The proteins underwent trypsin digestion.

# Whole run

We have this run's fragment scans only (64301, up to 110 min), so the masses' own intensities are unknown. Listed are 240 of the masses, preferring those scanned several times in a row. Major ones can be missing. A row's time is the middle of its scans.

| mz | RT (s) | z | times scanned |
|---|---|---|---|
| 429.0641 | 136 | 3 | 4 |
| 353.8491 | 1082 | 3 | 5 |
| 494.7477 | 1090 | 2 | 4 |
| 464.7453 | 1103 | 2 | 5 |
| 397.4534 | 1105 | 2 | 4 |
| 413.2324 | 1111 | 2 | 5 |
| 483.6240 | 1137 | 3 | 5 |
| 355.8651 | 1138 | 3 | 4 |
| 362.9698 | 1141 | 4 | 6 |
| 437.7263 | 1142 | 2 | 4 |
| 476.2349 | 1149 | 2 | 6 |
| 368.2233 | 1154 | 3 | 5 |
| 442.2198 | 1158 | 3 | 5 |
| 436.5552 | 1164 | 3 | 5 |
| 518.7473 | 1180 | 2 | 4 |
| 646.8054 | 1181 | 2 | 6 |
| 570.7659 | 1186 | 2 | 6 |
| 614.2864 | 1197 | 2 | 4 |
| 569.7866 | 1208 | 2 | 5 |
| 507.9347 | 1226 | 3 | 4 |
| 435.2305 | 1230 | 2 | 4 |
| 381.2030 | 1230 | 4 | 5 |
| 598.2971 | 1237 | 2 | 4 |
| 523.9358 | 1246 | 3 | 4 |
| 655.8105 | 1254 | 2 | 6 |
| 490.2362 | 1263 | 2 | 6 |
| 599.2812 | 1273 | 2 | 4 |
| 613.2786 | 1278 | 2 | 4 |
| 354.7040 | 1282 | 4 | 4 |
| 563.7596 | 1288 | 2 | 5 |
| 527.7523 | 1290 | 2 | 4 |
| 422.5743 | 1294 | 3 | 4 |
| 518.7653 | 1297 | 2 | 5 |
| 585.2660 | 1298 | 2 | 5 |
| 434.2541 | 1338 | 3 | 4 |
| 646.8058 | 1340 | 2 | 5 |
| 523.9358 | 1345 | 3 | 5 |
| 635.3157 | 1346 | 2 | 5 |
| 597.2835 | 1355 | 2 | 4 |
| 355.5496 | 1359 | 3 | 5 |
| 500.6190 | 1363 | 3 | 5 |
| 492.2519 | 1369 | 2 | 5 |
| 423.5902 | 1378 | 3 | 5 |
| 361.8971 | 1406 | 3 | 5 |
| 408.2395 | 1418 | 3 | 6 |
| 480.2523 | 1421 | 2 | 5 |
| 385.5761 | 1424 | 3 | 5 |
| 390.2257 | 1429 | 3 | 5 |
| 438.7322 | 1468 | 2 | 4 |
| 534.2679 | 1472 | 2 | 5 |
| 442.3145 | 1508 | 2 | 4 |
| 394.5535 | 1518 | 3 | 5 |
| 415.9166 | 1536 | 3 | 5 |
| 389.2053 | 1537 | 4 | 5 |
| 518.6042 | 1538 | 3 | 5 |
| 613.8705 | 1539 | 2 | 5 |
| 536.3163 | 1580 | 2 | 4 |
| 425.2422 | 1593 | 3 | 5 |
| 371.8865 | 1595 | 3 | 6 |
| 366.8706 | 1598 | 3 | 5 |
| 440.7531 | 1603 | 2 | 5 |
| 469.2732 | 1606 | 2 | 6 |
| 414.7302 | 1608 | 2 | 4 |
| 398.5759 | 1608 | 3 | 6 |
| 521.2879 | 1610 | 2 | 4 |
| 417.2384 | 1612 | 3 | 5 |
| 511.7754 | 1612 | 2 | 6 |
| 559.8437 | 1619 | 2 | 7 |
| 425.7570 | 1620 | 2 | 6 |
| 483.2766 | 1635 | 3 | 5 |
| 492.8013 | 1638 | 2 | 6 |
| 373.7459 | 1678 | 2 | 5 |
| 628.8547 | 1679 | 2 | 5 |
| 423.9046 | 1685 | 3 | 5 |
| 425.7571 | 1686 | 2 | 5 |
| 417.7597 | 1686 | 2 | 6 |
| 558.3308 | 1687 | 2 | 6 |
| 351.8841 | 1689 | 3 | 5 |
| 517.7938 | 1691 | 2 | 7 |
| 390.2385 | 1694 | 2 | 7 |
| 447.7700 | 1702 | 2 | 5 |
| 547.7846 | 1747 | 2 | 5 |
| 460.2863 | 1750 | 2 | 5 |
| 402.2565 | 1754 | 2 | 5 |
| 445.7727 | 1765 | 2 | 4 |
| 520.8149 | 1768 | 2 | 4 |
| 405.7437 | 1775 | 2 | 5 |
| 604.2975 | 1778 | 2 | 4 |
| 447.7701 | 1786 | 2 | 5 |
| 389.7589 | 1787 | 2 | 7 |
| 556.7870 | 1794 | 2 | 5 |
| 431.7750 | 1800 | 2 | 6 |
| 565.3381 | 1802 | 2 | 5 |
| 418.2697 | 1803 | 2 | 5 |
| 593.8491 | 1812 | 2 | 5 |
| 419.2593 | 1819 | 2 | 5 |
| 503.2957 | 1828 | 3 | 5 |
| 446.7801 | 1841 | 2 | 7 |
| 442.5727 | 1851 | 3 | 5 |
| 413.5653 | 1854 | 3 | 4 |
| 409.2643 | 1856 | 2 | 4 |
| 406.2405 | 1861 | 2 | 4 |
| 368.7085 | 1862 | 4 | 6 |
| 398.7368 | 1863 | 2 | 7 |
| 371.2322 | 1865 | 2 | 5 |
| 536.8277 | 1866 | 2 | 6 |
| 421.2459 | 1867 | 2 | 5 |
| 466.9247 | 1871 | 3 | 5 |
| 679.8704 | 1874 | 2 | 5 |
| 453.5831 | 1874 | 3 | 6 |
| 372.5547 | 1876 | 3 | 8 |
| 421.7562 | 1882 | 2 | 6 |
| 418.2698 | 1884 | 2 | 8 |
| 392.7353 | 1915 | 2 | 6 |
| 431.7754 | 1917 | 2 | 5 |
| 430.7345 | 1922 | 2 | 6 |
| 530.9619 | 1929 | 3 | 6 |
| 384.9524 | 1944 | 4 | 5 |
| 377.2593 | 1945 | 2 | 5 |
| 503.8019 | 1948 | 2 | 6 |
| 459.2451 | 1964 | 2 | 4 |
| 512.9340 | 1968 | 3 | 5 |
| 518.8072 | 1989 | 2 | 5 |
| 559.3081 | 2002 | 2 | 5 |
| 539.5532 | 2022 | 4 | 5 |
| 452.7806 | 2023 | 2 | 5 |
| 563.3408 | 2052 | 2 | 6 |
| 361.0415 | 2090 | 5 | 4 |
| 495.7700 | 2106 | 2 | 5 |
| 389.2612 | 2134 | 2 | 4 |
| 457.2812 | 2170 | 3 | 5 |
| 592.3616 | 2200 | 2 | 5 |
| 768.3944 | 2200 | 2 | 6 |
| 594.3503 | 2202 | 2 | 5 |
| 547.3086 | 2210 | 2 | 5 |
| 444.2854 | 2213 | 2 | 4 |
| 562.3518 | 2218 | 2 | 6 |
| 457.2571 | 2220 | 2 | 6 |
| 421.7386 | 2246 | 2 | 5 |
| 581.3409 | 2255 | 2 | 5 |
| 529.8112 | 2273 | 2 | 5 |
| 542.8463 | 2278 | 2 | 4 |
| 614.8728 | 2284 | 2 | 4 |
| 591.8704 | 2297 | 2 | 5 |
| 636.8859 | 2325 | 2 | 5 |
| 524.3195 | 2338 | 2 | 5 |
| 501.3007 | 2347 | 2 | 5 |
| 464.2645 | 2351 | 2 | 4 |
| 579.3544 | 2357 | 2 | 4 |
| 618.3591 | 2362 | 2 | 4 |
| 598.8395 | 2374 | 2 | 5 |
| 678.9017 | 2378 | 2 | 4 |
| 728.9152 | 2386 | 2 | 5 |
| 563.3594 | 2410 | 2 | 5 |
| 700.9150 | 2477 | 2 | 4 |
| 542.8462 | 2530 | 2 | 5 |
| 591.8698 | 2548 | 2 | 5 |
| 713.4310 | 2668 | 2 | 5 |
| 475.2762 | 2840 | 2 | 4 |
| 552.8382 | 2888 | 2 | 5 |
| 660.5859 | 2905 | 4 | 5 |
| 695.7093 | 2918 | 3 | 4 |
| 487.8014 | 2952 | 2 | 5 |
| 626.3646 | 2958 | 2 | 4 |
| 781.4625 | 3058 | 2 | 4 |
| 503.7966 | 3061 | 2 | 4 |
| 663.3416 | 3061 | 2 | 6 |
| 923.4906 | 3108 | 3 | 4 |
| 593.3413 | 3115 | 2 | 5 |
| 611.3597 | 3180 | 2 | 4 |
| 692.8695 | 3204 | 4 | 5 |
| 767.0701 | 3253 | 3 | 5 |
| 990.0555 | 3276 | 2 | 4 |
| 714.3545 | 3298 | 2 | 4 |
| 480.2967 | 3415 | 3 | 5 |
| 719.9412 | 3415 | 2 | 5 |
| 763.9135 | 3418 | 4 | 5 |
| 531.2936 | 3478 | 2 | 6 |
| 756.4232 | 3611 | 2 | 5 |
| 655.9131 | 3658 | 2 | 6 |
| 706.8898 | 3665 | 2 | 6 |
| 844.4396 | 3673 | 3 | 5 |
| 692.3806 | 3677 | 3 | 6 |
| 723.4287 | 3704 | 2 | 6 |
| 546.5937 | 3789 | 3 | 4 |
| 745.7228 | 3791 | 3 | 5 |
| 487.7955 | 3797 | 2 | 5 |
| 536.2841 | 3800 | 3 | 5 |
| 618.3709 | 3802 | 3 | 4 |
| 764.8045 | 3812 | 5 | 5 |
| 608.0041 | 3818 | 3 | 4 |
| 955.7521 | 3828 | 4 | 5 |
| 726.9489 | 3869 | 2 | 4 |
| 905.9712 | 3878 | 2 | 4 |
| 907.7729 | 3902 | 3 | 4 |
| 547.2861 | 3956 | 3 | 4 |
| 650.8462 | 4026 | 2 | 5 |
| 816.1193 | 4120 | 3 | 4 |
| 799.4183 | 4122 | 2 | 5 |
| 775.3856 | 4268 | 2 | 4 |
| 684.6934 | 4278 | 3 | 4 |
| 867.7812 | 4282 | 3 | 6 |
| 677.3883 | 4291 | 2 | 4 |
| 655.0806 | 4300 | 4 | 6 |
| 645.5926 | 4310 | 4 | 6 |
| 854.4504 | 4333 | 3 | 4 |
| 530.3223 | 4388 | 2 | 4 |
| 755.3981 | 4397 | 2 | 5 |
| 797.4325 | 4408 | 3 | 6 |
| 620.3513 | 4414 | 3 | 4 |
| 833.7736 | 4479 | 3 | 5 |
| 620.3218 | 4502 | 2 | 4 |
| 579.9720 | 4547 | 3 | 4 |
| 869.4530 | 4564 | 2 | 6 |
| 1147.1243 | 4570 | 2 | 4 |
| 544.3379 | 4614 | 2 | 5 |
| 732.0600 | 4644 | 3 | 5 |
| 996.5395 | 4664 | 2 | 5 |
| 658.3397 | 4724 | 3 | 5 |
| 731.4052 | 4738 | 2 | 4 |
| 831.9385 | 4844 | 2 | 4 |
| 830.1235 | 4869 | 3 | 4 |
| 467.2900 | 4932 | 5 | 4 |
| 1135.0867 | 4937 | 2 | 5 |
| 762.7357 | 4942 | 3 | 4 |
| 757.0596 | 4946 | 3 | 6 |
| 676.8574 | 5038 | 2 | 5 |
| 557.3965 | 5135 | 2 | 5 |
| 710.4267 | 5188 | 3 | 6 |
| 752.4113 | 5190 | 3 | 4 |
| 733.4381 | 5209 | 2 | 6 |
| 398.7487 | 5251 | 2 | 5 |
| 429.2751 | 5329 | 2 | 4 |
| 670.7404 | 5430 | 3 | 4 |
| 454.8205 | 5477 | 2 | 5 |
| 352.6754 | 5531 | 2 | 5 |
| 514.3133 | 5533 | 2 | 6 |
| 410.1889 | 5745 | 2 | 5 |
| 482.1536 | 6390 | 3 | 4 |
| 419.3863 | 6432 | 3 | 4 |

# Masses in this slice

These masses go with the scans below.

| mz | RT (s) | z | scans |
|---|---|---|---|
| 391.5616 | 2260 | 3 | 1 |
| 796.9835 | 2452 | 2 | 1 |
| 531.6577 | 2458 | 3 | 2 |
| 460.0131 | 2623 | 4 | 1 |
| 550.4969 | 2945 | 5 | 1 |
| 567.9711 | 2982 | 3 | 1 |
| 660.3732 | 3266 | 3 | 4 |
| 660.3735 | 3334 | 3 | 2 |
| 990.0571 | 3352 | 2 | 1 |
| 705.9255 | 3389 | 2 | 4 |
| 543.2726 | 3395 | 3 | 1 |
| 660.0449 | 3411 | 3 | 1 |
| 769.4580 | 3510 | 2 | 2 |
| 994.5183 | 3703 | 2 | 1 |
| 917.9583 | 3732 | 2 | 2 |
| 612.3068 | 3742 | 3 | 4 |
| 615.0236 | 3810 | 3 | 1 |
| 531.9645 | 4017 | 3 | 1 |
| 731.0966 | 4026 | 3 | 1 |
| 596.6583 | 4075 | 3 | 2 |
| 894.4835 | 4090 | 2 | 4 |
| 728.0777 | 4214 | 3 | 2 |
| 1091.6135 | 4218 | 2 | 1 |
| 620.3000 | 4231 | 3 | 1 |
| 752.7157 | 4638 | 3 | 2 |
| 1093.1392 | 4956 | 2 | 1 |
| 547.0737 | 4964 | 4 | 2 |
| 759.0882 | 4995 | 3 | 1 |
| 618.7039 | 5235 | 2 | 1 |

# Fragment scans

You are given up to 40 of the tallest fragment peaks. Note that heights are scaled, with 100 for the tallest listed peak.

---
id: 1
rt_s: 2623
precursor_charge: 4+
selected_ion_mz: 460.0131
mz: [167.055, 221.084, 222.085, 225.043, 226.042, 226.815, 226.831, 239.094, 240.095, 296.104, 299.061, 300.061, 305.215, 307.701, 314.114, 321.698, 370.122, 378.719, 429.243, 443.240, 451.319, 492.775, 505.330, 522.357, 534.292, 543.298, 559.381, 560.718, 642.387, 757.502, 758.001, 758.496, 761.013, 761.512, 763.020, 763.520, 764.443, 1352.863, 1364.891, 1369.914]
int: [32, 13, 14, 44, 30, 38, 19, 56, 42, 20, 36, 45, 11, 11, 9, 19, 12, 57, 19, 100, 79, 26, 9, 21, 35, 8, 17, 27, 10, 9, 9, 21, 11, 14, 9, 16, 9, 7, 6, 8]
Proposed peptide: [+304.2071]-LSHNEVTETAK[+304.2071] 0.99
Matched peaks:
  305.215 intact tag
  321.698 b3++
  378.719 b4++
  443.240 b5++
  451.319 y1
  492.775 b6++
  505.330 b2
  522.357 y2
  534.292 b7-H2O++
  543.298 b7++
  642.387 b3

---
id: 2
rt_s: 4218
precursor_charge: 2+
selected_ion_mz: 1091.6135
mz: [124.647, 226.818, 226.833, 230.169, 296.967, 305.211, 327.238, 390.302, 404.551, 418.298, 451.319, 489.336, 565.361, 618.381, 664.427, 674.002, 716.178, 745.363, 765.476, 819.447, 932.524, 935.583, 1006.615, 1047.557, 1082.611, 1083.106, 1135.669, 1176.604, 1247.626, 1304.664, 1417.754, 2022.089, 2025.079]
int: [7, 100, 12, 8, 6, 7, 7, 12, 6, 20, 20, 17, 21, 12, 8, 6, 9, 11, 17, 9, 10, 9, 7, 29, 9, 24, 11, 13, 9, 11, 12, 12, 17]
Proposed peptide: [+304.2071]-LAENSLDEAGITVNK[+304.2071] 0.99
Matched peaks:
  305.211 intact tag
  390.302 a1
  418.298 b1
  451.319 y1
  489.336 b2
  565.361 y2
  618.381 b3
  664.427 y3
  765.476 y4
  819.447 b5
  932.524 b6
  935.583 y6
  1006.615 y7
  1047.557 b7
  1082.611 precursor-H2O++
  1083.106 precursor-NH3++
  1135.669 y8
  1176.604 b8
  1247.626 b9
  1304.664 b10
  1417.754 b11

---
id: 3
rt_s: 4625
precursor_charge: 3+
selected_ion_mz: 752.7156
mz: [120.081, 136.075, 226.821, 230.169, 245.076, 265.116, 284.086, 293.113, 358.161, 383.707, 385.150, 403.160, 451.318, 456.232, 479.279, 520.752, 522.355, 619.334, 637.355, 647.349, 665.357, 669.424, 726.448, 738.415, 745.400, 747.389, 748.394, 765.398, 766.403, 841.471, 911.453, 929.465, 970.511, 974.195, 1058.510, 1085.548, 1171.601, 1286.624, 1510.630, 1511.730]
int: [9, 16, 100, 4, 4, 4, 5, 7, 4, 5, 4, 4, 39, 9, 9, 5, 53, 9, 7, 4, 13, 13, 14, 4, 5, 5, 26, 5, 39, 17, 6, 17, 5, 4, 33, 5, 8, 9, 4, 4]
Proposed peptide: [+304.2071]-SSWTYELDEN[+0.9840]GFAK[+304.2071] 0.99
Matched peaks:
  120.081 imm(F)
  136.075 imm(Y)
  245.076 int(DE)
  265.116 int(TY)
  293.113 int(YE)
  358.161 int(ELD)
  451.318 y1
  479.279 b2
  522.355 y2
  637.355 a3
  647.349 b3-H2O
  665.357 b3
  669.424 y3
  726.448 y4
  738.415 a4
  748.394 b4-H2O
  766.403 b4
  841.471 y5
  911.453 b5-H2O
  929.465 b5
  970.511 y6
  1058.510 b6
  1085.548 y7
  1171.601 b7
  1286.624 b8

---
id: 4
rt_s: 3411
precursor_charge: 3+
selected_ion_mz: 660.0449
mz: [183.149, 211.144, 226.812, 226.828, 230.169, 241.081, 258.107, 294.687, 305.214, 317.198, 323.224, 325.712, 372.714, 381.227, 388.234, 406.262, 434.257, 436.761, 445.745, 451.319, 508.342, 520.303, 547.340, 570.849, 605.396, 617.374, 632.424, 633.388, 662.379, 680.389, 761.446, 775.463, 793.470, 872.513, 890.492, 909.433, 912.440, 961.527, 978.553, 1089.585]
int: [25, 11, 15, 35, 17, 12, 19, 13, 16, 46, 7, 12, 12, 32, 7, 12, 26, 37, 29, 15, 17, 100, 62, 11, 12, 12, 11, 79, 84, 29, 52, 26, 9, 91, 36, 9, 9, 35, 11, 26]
Proposed peptide: [+304.2071]-TNLQEAQPLGNGK[+304.2071] 0.99
Matched peaks:
  183.149 int(PL-CO)
  211.144 int(PL)
  258.107 int(QE)
  305.214 intact tag
  388.234 y5-NH3++
  406.262 b1
  436.761 y6-NH3++
  451.319 y1
  508.342 y2
  520.303 b2
  605.396 a3
  633.388 b3
  662.379 y4-NH3
  761.446 b4
  775.463 y5-NH3
  872.513 y6-NH3
  890.492 b5
  961.527 b6
  1089.585 b7

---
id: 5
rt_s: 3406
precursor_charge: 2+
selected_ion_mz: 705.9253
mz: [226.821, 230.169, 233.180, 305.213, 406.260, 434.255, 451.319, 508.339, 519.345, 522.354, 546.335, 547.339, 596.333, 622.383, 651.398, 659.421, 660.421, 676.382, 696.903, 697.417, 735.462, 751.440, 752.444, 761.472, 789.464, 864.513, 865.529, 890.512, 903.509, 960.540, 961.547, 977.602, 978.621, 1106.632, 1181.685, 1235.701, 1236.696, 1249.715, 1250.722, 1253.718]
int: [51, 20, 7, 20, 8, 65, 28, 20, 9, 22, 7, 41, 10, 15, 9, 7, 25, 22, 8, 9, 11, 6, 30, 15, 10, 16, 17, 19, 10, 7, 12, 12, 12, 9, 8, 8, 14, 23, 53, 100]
Proposed peptide: [+304.2071]-EIELNGK[+304.2071] 0.50; [+304.2071]-ELELNGK[+304.2071] 0.50
The sequence fits with Ile and with Leu.
Matched peaks, taking the likeliest candidate:
  305.213 intact tag
  406.260 a1
  434.255 b1
  451.319 y1
  508.339 y2
  519.345 a2
  547.339 b2
  622.383 y3
  676.382 b3
  697.417 precursor-NH3++
  735.462 y4
  761.472 a4
  789.464 b4
  864.513 y5
  903.509 b5
  960.540 b6
  977.602 y6

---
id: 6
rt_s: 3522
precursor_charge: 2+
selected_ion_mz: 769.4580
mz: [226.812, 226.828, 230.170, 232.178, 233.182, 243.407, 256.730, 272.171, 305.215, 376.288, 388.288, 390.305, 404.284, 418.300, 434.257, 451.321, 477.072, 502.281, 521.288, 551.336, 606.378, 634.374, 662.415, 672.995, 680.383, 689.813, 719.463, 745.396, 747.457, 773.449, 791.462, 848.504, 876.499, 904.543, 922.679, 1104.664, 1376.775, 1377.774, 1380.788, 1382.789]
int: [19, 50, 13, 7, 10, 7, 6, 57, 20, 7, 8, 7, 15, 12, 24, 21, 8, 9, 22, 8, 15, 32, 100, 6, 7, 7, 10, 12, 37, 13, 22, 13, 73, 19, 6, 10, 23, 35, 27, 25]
Proposed peptide: [+304.2071]-ESILEPNK[+304.2071] 0.99
Matched peaks:
  305.215 intact tag
  434.257 b1
  451.321 y1
  521.288 b2
  606.378 a3
  634.374 b3
  662.415 y3
  719.463 a4
  747.457 b4
  773.449 y4-H2O
  791.462 y4
  848.504 a5
  876.499 b5
  904.543 y5
  1104.664 y7

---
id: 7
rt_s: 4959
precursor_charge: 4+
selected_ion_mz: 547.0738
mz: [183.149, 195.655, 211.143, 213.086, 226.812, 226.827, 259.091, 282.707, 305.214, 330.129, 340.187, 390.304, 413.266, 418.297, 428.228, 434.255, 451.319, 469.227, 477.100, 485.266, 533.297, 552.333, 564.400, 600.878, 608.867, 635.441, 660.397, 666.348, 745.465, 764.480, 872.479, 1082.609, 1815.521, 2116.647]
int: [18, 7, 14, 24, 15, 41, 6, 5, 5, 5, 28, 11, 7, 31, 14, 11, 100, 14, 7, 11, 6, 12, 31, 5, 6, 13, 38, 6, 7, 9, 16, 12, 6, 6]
Proposed peptide: [+304.2071]-IQNPDPLPLEEAIK[+304.2071] 0.99
Matched peaks:
  183.149 int(PL-CO)
  211.143 int(PL)
  213.086 int(PD)
  259.091 int(EE)
  282.707 y2++
  305.214 intact tag
  330.129 int(EEA)
  340.187 int(PLE)
  390.304 a1
  418.297 b1
  451.319 y1
  469.227 int(PLEE)
  552.333 y7++
  564.400 y2
  608.867 y8++
  635.441 y3
  660.397 b3
  764.480 y4
  872.479 b5
  1082.609 b7

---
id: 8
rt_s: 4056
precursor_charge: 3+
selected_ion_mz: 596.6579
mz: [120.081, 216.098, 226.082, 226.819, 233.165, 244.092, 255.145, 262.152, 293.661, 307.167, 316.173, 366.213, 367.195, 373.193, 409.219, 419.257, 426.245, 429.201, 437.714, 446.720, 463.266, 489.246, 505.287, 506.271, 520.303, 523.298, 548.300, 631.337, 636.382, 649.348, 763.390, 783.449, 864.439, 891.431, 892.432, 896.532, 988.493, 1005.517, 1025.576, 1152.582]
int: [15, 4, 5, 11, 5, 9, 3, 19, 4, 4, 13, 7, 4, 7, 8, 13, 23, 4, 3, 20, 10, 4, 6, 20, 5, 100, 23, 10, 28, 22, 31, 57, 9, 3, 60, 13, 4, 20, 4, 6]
Proposed peptide: [+304.2071]-NETNELFIPPGPR 0.99
Matched peaks:
  120.081 imm(F)
  216.098 int(TN)
  226.082 int(NE-H2O)
  244.092 int(NE)
  255.145 y2-NH3
  262.152 y5++
  409.219 y4-NH3
  419.257 b1
  426.245 y4
  506.271 y5-NH3
  520.303 a2
  523.298 y5
  548.300 b2
  631.337 b3-H2O
  636.382 y6
  649.348 b3
  763.390 b4
  783.449 y7
  864.439 a5
  892.432 b5
  896.532 y8
  988.493 b6-NH3
  1005.517 b6
  1025.576 y9
  1152.582 b7

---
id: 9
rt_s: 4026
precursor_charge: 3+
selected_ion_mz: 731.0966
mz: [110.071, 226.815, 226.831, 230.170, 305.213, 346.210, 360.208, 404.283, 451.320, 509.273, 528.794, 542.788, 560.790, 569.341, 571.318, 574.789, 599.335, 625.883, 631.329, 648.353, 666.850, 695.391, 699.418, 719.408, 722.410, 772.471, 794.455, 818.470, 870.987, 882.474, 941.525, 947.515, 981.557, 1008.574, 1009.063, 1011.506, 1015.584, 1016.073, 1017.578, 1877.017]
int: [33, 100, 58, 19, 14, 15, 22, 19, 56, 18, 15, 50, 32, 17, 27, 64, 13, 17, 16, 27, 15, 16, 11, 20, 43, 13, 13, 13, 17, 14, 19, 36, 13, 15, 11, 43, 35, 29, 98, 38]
Proposed peptide: [+304.2071]-VEDGK[+304.2071]IFVEDK[+304.2071] 0.99
Matched peaks:
  305.213 intact tag
  404.283 b1
  451.320 y1
  569.341 b5++
  625.883 b6++
  648.353 b3
  695.391 y3
  699.418 b7++
  772.471 y8++
  794.455 y4
  870.987 b10++
  941.525 y5

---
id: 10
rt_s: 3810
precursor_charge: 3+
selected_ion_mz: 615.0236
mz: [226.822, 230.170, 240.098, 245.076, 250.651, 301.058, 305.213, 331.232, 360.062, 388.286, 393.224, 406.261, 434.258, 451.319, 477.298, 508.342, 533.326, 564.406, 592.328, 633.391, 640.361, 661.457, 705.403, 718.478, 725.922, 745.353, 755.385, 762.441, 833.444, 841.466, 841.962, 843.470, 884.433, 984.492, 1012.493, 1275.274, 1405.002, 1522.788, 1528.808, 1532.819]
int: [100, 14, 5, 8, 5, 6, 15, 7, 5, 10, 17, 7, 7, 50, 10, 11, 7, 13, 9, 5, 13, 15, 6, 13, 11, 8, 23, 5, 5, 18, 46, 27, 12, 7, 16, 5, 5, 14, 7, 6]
Proposed peptide: [+304.2071]-TAYDEQLGPIK[+304.2071] 0.90
Matched peaks:
  305.213 intact tag
  331.232 y3++
  406.261 b1
  451.319 y1
  477.298 b2
  564.406 y2
  640.361 b3
  661.457 y3
  718.478 y4
  755.385 b4
  884.433 b5
  984.492 a6
  1012.493 b6

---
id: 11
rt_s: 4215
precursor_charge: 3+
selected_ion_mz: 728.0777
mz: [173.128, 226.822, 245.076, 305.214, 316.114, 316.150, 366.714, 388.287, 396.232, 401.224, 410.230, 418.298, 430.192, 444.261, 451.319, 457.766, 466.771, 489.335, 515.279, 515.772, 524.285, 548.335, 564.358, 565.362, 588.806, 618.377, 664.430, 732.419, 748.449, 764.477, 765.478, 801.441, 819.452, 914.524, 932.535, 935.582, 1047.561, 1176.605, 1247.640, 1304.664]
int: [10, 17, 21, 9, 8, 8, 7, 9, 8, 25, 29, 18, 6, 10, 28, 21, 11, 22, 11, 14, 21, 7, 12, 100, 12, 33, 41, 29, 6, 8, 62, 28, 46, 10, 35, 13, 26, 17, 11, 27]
Same neutral mass as scan 2, in a different charge state and at about the same time. The peaks in common include that scan's b8, b9, b10, y1, y2, y3, y4 and y6.
Proposed peptide: [+304.2071]-LAENSLDEAGITVNK[+304.2071] 0.99
Matched peaks:
  245.076 int(DE)
  305.214 intact tag
  316.114 int(DEA)
  316.150 int(SLD)
  418.298 b1
  430.192 int(NSLD)
  451.319 y1
  489.335 b2
  548.335 y2-NH3
  565.362 y2
  618.377 b3
  664.430 y3
  732.419 b4
  748.449 y4-NH3
  765.478 y4
  801.441 b5-H2O
  819.452 b5
  914.524 b6-H2O
  932.535 b6
  935.582 y6
  1047.561 b7
  1176.605 b8
  1247.640 b9
  1304.664 b10

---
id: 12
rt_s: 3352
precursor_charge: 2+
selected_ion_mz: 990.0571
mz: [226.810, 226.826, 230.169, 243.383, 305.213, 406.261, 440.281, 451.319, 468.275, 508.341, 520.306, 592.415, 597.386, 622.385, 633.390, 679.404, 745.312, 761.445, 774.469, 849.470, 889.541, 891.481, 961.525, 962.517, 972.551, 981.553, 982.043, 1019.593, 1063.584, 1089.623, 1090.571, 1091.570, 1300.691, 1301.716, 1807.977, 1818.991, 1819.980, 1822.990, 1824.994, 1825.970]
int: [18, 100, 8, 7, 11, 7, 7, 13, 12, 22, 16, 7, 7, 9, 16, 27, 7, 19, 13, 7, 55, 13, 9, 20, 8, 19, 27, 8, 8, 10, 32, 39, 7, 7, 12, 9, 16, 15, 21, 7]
Against scan 4, the neutral mass is about 0.99 Da heavier. Recurring here: that scan's b1, b2, b3, b4, b6, y1 and y2. Moved by the same mass: scan 4's b7 to 1090.571.
Proposed peptide: [+304.2071]-TNLQEAQ[+0.9840]PLGNGK[+304.2071] 0.95
Matched peaks:
  305.213 intact tag
  406.261 b1
  451.319 y1
  508.341 y2
  520.306 b2
  622.385 y3
  633.390 b3
  679.404 y4
  761.445 b4
  889.541 y6
  961.525 b6
  981.553 precursor-NH3++
  1089.623 y8
  1090.571 b7
  1091.570 b7 13C
  1300.691 b9

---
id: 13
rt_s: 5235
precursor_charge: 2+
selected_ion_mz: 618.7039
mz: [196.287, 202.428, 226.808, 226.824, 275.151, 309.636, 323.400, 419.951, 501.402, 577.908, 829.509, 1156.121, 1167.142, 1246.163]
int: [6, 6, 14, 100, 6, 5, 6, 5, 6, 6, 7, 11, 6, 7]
Proposed peptide: unknown

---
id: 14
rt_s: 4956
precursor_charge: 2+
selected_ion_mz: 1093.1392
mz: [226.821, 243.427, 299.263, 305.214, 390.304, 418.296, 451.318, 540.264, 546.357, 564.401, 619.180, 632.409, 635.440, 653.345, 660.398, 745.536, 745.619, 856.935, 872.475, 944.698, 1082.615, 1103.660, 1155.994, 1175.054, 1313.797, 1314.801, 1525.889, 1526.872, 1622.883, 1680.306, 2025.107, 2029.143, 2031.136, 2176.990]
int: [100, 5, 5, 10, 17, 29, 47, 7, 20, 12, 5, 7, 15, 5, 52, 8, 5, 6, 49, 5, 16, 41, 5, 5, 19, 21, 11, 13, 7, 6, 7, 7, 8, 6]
Same neutral mass as scan 7, in a different charge state and at about the same time. Shared peaks include that scan's b1, b3, b5, b7, y1, y2 and y3.
Proposed peptide: [+304.2071]-IQNPDPLPLEEAIK[+304.2071] 0.99
Matched peaks:
  305.214 intact tag
  390.304 a1
  418.296 b1
  451.318 y1
  540.264 int(PLEEA)
  546.357 b2
  564.401 y2
  632.409 a3
  635.440 y3
  653.345 int(PLEEAI)
  660.398 b3
  872.475 b5
  1082.615 b7
  1103.660 y7
  1313.797 y9
  1314.801 y9 13C
  1525.889 y11
  1622.883 y12-NH3

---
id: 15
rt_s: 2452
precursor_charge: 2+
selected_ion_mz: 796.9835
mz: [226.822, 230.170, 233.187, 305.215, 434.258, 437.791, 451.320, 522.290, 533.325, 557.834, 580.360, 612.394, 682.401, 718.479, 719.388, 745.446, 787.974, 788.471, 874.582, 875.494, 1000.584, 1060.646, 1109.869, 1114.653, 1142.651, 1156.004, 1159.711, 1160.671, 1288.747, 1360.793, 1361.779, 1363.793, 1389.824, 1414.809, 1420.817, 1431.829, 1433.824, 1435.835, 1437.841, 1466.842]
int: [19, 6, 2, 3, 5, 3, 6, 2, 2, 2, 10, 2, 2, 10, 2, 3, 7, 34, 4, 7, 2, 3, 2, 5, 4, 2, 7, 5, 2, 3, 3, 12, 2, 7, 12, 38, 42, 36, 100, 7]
Proposed peptide: [+304.2071]-EVGERPAVK[+304.2071] 0.99
Matched peaks:
  305.215 intact tag
  434.258 b1
  437.791 y5++
  451.320 y1
  522.290 b7++
  533.325 b2
  580.360 y8++
  718.479 y4
  719.388 b4
  787.974 precursor-H2O++
  788.471 precursor-NH3++
  874.582 y5
  875.494 b5
  1060.646 y7
  1114.653 a8
  1142.651 b8
  1159.711 y8

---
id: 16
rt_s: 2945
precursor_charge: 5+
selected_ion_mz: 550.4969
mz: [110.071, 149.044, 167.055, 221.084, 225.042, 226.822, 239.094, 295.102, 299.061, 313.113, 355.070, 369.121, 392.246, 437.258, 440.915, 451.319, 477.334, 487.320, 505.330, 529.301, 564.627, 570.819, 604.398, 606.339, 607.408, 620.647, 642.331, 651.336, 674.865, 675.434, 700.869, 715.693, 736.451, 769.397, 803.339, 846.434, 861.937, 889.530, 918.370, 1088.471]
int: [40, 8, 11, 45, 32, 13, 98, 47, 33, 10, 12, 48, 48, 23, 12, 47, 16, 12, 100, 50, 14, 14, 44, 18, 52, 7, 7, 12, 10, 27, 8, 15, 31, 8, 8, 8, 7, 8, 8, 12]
Proposed peptide: [+304.2071]-SLVAVDHNAHVEDPSHEGVK[+304.2071] 0.99
Matched peaks:
  110.071 imm(H)
  392.246 b1
  437.258 y5++
  451.319 y1
  477.334 a2
  487.320 b2-H2O
  505.330 b2
  529.301 y7++
  564.627 b13+++
  570.819 b8++
  604.398 b3
  606.339 b9++
  607.408 y3
  620.647 y14+++
  642.331 y9-H2O++
  651.336 y9++
  674.865 b10++
  675.434 b4
  700.869 y10++
  715.693 y17+++
  736.451 y4
  769.397 y11++
  846.434 b13++
  861.937 y13++
  889.530 b6

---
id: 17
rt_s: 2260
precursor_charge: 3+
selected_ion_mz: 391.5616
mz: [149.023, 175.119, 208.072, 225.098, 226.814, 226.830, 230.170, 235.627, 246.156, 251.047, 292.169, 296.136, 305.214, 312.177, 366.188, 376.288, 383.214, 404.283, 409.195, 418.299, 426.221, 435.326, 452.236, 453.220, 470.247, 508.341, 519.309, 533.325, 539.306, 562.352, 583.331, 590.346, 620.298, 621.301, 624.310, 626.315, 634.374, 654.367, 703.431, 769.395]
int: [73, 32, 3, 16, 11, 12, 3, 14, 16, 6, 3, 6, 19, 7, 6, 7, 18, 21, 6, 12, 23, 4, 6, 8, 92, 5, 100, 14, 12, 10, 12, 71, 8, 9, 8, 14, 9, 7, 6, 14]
Proposed peptide: [+304.2071]-VDAISHAR 0.99
Matched peaks:
  175.119 y1
  225.098 int(SH)
  235.627 y4++
  246.156 y2
  292.169 y5++
  296.136 int(SHA)
  305.214 intact tag
  366.188 y3-NH3
  376.288 a1
  383.214 y3
  404.283 b1
  452.236 y4-H2O
  453.220 y4-NH3
  470.247 y4
  519.309 b2
  562.352 a3
  583.331 y5
  590.346 b3
  654.367 y6
  703.431 b4
  769.395 y7

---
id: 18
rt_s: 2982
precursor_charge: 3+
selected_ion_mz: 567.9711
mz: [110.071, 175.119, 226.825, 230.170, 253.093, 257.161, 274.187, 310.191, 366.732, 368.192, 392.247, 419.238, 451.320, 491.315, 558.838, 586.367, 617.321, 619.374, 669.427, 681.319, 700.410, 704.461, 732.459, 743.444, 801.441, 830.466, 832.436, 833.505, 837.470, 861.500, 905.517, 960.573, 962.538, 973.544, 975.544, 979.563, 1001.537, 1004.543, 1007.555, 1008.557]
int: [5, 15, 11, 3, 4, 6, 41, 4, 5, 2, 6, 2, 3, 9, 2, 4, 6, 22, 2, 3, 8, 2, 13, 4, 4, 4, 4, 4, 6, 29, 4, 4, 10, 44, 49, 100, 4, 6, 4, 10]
Proposed peptide: [+304.2071]-M[+15.9949]NDIAHNLAQVR 0.99
Matched peaks:
  110.071 imm(H)
  175.119 y1
  257.161 y2-NH3
  274.187 y2
  419.238 y7++
  586.367 y5
  617.321 y11-NH3++
  681.319 b3
  700.410 y6
  801.441 b5-CH4SO
  837.470 y7
Likely interfering peptide: [+304.2071]-SVQIEVR/2 at m/z 567.84, with b2 491.315, b3 619.374, b4 732.459, y6 743.444, b5 861.500, b6 960.573

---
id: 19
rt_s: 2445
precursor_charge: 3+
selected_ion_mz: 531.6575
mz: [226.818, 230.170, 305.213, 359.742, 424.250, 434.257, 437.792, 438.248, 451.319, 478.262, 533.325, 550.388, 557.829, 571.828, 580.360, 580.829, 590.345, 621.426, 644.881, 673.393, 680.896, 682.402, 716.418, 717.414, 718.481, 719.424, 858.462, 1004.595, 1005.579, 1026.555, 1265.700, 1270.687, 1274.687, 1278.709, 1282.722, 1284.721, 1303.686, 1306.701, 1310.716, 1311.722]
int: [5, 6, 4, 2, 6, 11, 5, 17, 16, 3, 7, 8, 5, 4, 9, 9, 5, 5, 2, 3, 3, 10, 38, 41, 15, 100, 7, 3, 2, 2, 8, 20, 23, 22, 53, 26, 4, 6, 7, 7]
Same neutral mass as scan 15, at another charge and at about the same time. Recurring here: scan 15's b1, b2, y1, y4, y5++ and y8++.
Proposed peptide: [+304.2071]-EVGERPAVK[+304.2071] 0.99
Matched peaks:
  305.213 intact tag
  359.742 y4++
  434.257 b1
  437.792 y5++
  438.248 b5++
  451.319 y1
  478.262 b6-NH3++
  533.325 b2
  550.388 y2
  571.828 b8++
  580.360 y8++
  590.345 b3
  621.426 y3
  718.481 y4
  858.462 b5-NH3
  1026.555 b7-NH3

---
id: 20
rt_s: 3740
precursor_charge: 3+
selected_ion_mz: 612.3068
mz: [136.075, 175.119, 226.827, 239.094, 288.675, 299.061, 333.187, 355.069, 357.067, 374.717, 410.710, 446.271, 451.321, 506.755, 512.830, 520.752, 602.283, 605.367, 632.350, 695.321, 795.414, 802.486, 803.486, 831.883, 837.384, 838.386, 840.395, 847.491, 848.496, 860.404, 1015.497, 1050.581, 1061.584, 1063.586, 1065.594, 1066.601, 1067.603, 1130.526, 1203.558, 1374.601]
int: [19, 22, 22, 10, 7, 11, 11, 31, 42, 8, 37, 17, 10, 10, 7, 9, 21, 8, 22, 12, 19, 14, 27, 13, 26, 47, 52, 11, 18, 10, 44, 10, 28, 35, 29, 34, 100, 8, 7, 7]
Proposed peptide: [+304.2071]-RDEDGYYWITGR 0.99
Matched peaks:
  136.075 imm(Y)
  175.119 y1
  288.675 b2++
  333.187 y3
  410.710 b4++
  446.271 y4
  520.752 b6++
  602.283 b7++
  632.350 y5
  695.321 b8++
  795.414 y6
  860.404 b5-NH3
  1015.497 y8
  1130.526 y9
  1203.558 b7
  1374.601 y11

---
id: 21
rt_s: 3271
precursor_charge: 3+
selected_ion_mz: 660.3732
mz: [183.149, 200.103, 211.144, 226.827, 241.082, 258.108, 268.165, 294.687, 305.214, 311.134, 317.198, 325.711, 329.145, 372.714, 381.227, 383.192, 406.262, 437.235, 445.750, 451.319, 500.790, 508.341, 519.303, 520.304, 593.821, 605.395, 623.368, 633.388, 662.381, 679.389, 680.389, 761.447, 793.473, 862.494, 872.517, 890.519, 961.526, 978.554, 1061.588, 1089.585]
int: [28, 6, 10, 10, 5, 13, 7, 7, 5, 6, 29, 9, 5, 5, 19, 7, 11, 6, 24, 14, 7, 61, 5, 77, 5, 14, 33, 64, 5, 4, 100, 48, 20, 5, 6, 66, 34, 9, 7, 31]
The same neutral mass as scan 12, in a different charge state. A modification may sit on another residue here, which would move the fragments between the two sites. Shared peaks include scan 12's b1, b2, b3, b4, b6, y1 and y2.
Proposed peptide: [+304.2071]-TNLQEAQPLGN[+0.9840]GK[+304.2071] 0.99
Matched peaks:
  183.149 int(PL-CO)
  200.103 int(AQ)
  211.144 int(PL)
  258.108 int(QE)
  268.165 int(PLG)
  305.214 intact tag
  311.134 int(QEA-H2O)
  329.145 int(QEA)
  383.192 int(PLGN[+0.9840])
  406.262 b1
  451.319 y1
  508.341 y2
  520.304 b2
  605.395 a3
  623.368 y3
  633.388 b3
  662.381 y4-H2O
  680.389 y4
  761.447 b4
  793.473 y5
  890.519 y6
  961.526 b6
  1061.588 a7
  1089.585 b7

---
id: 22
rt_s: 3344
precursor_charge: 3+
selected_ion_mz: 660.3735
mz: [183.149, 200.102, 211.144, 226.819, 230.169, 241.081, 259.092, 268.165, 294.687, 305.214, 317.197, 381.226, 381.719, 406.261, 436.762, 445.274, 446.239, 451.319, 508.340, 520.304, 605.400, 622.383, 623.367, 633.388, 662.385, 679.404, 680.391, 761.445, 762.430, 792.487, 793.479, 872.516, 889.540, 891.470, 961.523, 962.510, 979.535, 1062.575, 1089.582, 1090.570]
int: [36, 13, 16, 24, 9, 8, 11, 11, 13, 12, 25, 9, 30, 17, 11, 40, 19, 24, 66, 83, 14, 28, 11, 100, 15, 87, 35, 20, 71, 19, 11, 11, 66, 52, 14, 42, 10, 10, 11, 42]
Same precursor as scan 21. A modification may sit on another residue here, which would move the fragments between the two sites. Shared peaks include that scan's b1, b2, b3, y1 and y2.
Proposed peptide: [+304.2071]-TNLQ[+0.9840]EAQPLGNGK[+304.2071] 0.98
Matched peaks:
  183.149 int(PL-CO)
  200.102 int(AQ)
  211.144 int(PL)
  241.081 int(Q[+0.9840]E-H2O)
  259.092 int(Q[+0.9840]E)
  268.165 int(PLG)
  305.214 intact tag
  406.261 b1
  436.762 y6-NH3++
  445.274 y6++
  451.319 y1
  508.340 y2
  520.304 b2
  622.383 y3
  633.388 b3
  679.404 y4
  762.430 b4
  792.487 y5
  872.516 y6-NH3
  889.540 y6
  891.470 b5
  962.510 b6
  1062.575 a7
  1090.570 b7

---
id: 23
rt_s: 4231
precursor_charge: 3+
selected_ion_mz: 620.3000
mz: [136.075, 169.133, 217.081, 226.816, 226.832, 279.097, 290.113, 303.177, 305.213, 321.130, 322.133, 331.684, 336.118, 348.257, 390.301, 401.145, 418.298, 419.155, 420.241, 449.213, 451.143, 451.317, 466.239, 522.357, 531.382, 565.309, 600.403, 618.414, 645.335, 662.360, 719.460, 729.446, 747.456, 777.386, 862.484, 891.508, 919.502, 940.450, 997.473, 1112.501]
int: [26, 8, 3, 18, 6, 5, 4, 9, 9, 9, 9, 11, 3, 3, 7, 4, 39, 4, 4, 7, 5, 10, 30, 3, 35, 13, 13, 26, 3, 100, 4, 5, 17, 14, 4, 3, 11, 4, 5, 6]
Proposed peptide: no peptide assigned

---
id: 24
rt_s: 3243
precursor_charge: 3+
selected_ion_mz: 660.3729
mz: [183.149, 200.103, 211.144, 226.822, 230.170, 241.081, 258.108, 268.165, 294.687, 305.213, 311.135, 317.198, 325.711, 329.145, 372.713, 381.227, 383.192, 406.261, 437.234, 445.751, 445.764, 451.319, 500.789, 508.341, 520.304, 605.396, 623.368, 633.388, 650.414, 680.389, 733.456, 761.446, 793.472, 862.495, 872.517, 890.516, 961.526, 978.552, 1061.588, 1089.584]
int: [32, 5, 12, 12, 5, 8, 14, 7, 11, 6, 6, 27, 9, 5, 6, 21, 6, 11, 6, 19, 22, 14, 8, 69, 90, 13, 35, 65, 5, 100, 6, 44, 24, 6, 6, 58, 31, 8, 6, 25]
Same precursor as scan 21 and at about the same time. The peaks in common include that scan's b4, b6, b7, y1, y2, y3, y4 and y5.
Proposed peptide: [+304.2071]-TNLQEAQPLGN[+0.9840]GK[+304.2071] 0.99
Matched peaks:
  183.149 int(PL-CO)
  200.103 int(AQ)
  211.144 int(PL)
  258.108 int(QE)
  268.165 int(PLG)
  305.213 intact tag
  311.135 int(QEA-H2O)
  329.145 int(QEA)
  383.192 int(PLGN[+0.9840])
  406.261 b1
  445.764 y6++
  451.319 y1
  508.341 y2
  520.304 b2
  605.396 a3
  623.368 y3
  633.388 b3
  680.389 y4
  733.456 a4
  761.446 b4
  793.472 y5
  961.526 b6
  1061.588 a7
  1089.584 b7

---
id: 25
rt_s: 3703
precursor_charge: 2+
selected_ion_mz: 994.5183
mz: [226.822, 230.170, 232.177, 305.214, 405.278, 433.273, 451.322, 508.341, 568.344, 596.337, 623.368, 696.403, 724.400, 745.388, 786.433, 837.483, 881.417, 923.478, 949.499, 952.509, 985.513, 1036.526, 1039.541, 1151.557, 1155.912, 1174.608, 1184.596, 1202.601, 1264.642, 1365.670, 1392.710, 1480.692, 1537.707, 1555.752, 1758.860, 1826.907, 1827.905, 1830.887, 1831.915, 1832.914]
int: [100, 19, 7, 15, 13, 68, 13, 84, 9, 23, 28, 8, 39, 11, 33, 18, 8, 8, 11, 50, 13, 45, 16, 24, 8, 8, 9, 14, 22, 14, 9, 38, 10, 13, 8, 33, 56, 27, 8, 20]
Proposed peptide: [+304.2071]-QYQLDSYYDGK[+304.2071] 0.99
Matched peaks:
  305.214 intact tag
  405.278 a1
  433.273 b1
  451.322 y1
  508.341 y2
  568.344 a2
  596.337 b2
  623.368 y3
  696.403 a3
  724.400 b3
  786.433 y4
  837.483 b4
  949.499 y5
  952.509 b5
  985.513 precursor-H2O++
  1036.526 y6
  1039.541 b6
  1151.557 y7
  1174.608 a7
  1184.596 b7-H2O
  1202.601 b7
  1264.642 y8
  1365.670 b8
  1392.710 y9
  1480.692 b9
  1537.707 b10
  1555.752 y10

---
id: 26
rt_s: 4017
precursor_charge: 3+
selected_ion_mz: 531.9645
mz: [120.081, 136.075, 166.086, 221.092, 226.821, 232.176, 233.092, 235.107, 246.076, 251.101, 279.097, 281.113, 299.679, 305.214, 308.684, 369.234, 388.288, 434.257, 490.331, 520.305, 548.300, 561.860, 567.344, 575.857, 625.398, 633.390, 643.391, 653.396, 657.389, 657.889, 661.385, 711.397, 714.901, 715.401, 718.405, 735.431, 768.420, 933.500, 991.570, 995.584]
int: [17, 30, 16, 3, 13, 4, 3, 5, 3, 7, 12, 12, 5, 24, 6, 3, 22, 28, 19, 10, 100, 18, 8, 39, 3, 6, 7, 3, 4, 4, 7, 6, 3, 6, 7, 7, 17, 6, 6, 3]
Proposed peptide: [+304.2071]-ENIGK[+304.2071]YDF 0.99
Matched peaks:
  120.081 imm(F)
  136.075 imm(Y)
  166.086 y1
  251.101 int(YD-CO)
  279.097 int(YD)
  281.113 y2
  305.214 intact tag
  434.257 b1
  490.331 int(GK[+304.2071])
  520.305 a2
  548.300 b2
  567.344 b5-NH3++
  575.857 b5++
  633.390 a3
  653.396 int(GK[+304.2071]Y)
  657.389 b6++
  657.889 b6++ 13C
  661.385 b3
  711.397 int(K[+304.2071]YD)
  714.901 b7++
  718.405 b4
  768.420 int(GK[+304.2071]YD)
  933.500 y5

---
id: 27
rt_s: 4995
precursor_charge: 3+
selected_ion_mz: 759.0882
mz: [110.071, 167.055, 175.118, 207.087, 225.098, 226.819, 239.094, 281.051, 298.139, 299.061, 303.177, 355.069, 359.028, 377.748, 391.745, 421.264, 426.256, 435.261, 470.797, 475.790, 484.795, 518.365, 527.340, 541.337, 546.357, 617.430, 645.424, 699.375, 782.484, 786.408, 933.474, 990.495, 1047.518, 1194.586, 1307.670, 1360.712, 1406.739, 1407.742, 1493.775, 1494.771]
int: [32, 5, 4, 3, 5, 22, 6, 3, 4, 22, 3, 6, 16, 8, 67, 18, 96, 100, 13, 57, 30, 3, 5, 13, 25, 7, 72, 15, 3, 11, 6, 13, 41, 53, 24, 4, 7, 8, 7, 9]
Proposed peptide: [+304.2071]-IGAVHSVIFGGFSPEAVAGR 0.99
Matched peaks:
  110.071 imm(H)
  175.118 y1
  207.087 int(HS-H2O)
  225.098 int(HS)
  298.139 int(PEA)
  303.177 y3
  391.745 b5++
  426.256 b6-H2O++
  435.261 b6++
  475.790 b7-H2O++
  484.795 b7++
  518.365 a3
  541.337 b8++
  546.357 b3
  617.430 a4
  645.424 b4
  699.375 y7
  782.484 b5
  786.408 y8
  933.474 y9
  990.495 y10
  1047.518 y11
  1194.586 y12
  1307.670 y13
  1406.739 y14
  1407.742 y14 13C
  1493.775 y15
  1494.771 y15 13C

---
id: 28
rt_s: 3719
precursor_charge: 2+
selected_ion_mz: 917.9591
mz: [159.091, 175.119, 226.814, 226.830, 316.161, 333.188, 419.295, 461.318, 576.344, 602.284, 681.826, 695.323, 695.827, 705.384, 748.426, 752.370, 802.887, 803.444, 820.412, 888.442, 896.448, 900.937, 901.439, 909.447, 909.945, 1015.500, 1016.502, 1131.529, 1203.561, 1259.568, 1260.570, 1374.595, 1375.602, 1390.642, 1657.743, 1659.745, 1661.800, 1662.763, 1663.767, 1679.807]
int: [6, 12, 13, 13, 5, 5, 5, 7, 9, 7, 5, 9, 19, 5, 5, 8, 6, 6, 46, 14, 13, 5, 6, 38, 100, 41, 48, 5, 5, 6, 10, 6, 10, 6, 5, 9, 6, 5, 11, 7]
Same neutral mass as scan 20, in a different charge state and at about the same time. Shared peaks include scan 20's b7, b7++, b8++, y1, y3, y8 and y11.
Proposed peptide: [+304.2071]-RDEDGYYWITGR 0.99
Matched peaks:
  159.091 imm(W)
  175.119 y1
  316.161 y3-NH3
  333.188 y3
  461.318 b1
  576.344 b2
  602.284 b7++
  695.323 b8++
  705.384 b3
  820.412 b4
  909.447 precursor-NH3++
  1015.500 y8
  1016.502 y8 13C
  1203.561 b7
  1259.568 y10
  1374.595 y11

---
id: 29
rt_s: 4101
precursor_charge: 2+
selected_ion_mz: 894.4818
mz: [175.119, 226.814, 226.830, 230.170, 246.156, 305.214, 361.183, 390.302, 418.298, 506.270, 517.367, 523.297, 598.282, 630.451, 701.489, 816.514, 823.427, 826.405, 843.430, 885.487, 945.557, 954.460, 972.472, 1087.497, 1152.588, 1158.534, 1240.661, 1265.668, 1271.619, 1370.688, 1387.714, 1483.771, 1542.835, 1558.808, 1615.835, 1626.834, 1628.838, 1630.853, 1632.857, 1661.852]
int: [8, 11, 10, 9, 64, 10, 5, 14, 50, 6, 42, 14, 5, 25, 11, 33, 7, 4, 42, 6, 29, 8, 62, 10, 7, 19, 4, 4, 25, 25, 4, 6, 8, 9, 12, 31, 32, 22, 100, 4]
Proposed peptide: [+304.2071]-NETNELFIPPGPR 0.90
Matched peaks:
  175.119 y1
  305.214 intact tag
  506.270 y5-NH3
  523.297 y5
  885.487 precursor-H2O++
  1152.588 b7
  1240.661 y11
  1265.668 b8

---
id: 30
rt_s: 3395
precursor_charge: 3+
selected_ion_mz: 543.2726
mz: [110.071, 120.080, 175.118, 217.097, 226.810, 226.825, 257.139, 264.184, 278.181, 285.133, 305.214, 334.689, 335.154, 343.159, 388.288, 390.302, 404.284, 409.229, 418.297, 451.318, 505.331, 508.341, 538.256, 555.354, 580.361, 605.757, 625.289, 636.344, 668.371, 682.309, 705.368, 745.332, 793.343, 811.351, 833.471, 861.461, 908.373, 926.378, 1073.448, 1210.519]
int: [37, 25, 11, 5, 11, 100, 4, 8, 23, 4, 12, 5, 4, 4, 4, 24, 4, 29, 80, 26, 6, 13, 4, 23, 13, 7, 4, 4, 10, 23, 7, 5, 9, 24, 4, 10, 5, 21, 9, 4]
Proposed peptide: [+304.2071]-IHFDEGSSFER 0.99
Matched peaks:
  110.071 imm(H)
  120.080 imm(F)
  175.118 y1
  257.139 int(HF-CO)
  278.181 b2++
  285.133 int(HF)
  305.214 intact tag
  390.302 a1
  409.229 b4++
  418.297 b1
  538.256 y4
  555.354 b2
  605.757 y10++
  625.289 y5
  682.309 y6
  793.343 y7-H2O
  811.351 y7
  908.373 y8-H2O
  926.378 y8
  1073.448 y9
  1210.519 y10

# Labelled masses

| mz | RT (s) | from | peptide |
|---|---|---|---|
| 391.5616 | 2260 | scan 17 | [+304.2071]-VDAISHAR |
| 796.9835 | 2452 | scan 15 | [+304.2071]-EVGERPAVK[+304.2071] |
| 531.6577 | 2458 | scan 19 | [+304.2071]-EVGERPAVK[+304.2071] |
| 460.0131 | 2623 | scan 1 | [+304.2071]-LSHNEVTETAK[+304.2071] |
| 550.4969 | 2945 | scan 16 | [+304.2071]-SLVAVDHNAHVEDPSHEGVK[+304.2071] |
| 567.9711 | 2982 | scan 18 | [+304.2071]-M[+15.9949]NDIAHNLAQVR |
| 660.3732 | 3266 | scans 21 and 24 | [+304.2071]-TNLQEAQPLGN[+0.9840]GK[+304.2071] |
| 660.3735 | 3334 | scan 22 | [+304.2071]-TNLQ[+0.9840]EAQPLGNGK[+304.2071] |
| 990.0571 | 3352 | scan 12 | [+304.2071]-TNLQEAQ[+0.9840]PLGNGK[+304.2071] |
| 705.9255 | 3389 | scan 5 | [+304.2071]-EIELNGK[+304.2071] (I or L uncertain) |
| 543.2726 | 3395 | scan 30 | [+304.2071]-IHFDEGSSFER |
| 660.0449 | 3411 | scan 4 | [+304.2071]-TNLQEAQPLGNGK[+304.2071] |
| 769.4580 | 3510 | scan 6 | [+304.2071]-ESILEPNK[+304.2071] |
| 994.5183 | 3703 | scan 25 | [+304.2071]-QYQLDSYYDGK[+304.2071] |
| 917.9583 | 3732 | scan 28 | [+304.2071]-RDEDGYYWITGR |
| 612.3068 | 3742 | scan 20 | [+304.2071]-RDEDGYYWITGR |
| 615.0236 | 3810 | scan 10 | [+304.2071]-TAYDEQLGPIK[+304.2071] |
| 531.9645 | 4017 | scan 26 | [+304.2071]-ENIGK[+304.2071]YDF |
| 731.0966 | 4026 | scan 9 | [+304.2071]-VEDGK[+304.2071]IFVEDK[+304.2071] |
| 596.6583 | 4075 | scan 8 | [+304.2071]-NETNELFIPPGPR |
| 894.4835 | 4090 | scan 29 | [+304.2071]-NETNELFIPPGPR |
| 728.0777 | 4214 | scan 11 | [+304.2071]-LAENSLDEAGITVNK[+304.2071] |
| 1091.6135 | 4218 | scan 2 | [+304.2071]-LAENSLDEAGITVNK[+304.2071] |
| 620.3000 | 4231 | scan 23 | unlabelled |
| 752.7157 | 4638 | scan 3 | [+304.2071]-SSWTYELDEN[+0.9840]GFAK[+304.2071] |
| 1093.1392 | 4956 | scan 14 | [+304.2071]-IQNPDPLPLEEAIK[+304.2071] |
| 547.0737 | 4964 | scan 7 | [+304.2071]-IQNPDPLPLEEAIK[+304.2071] |
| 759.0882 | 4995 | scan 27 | [+304.2071]-IGAVHSVIFGGFSPEAVAGR |
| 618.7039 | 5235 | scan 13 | unlabelled |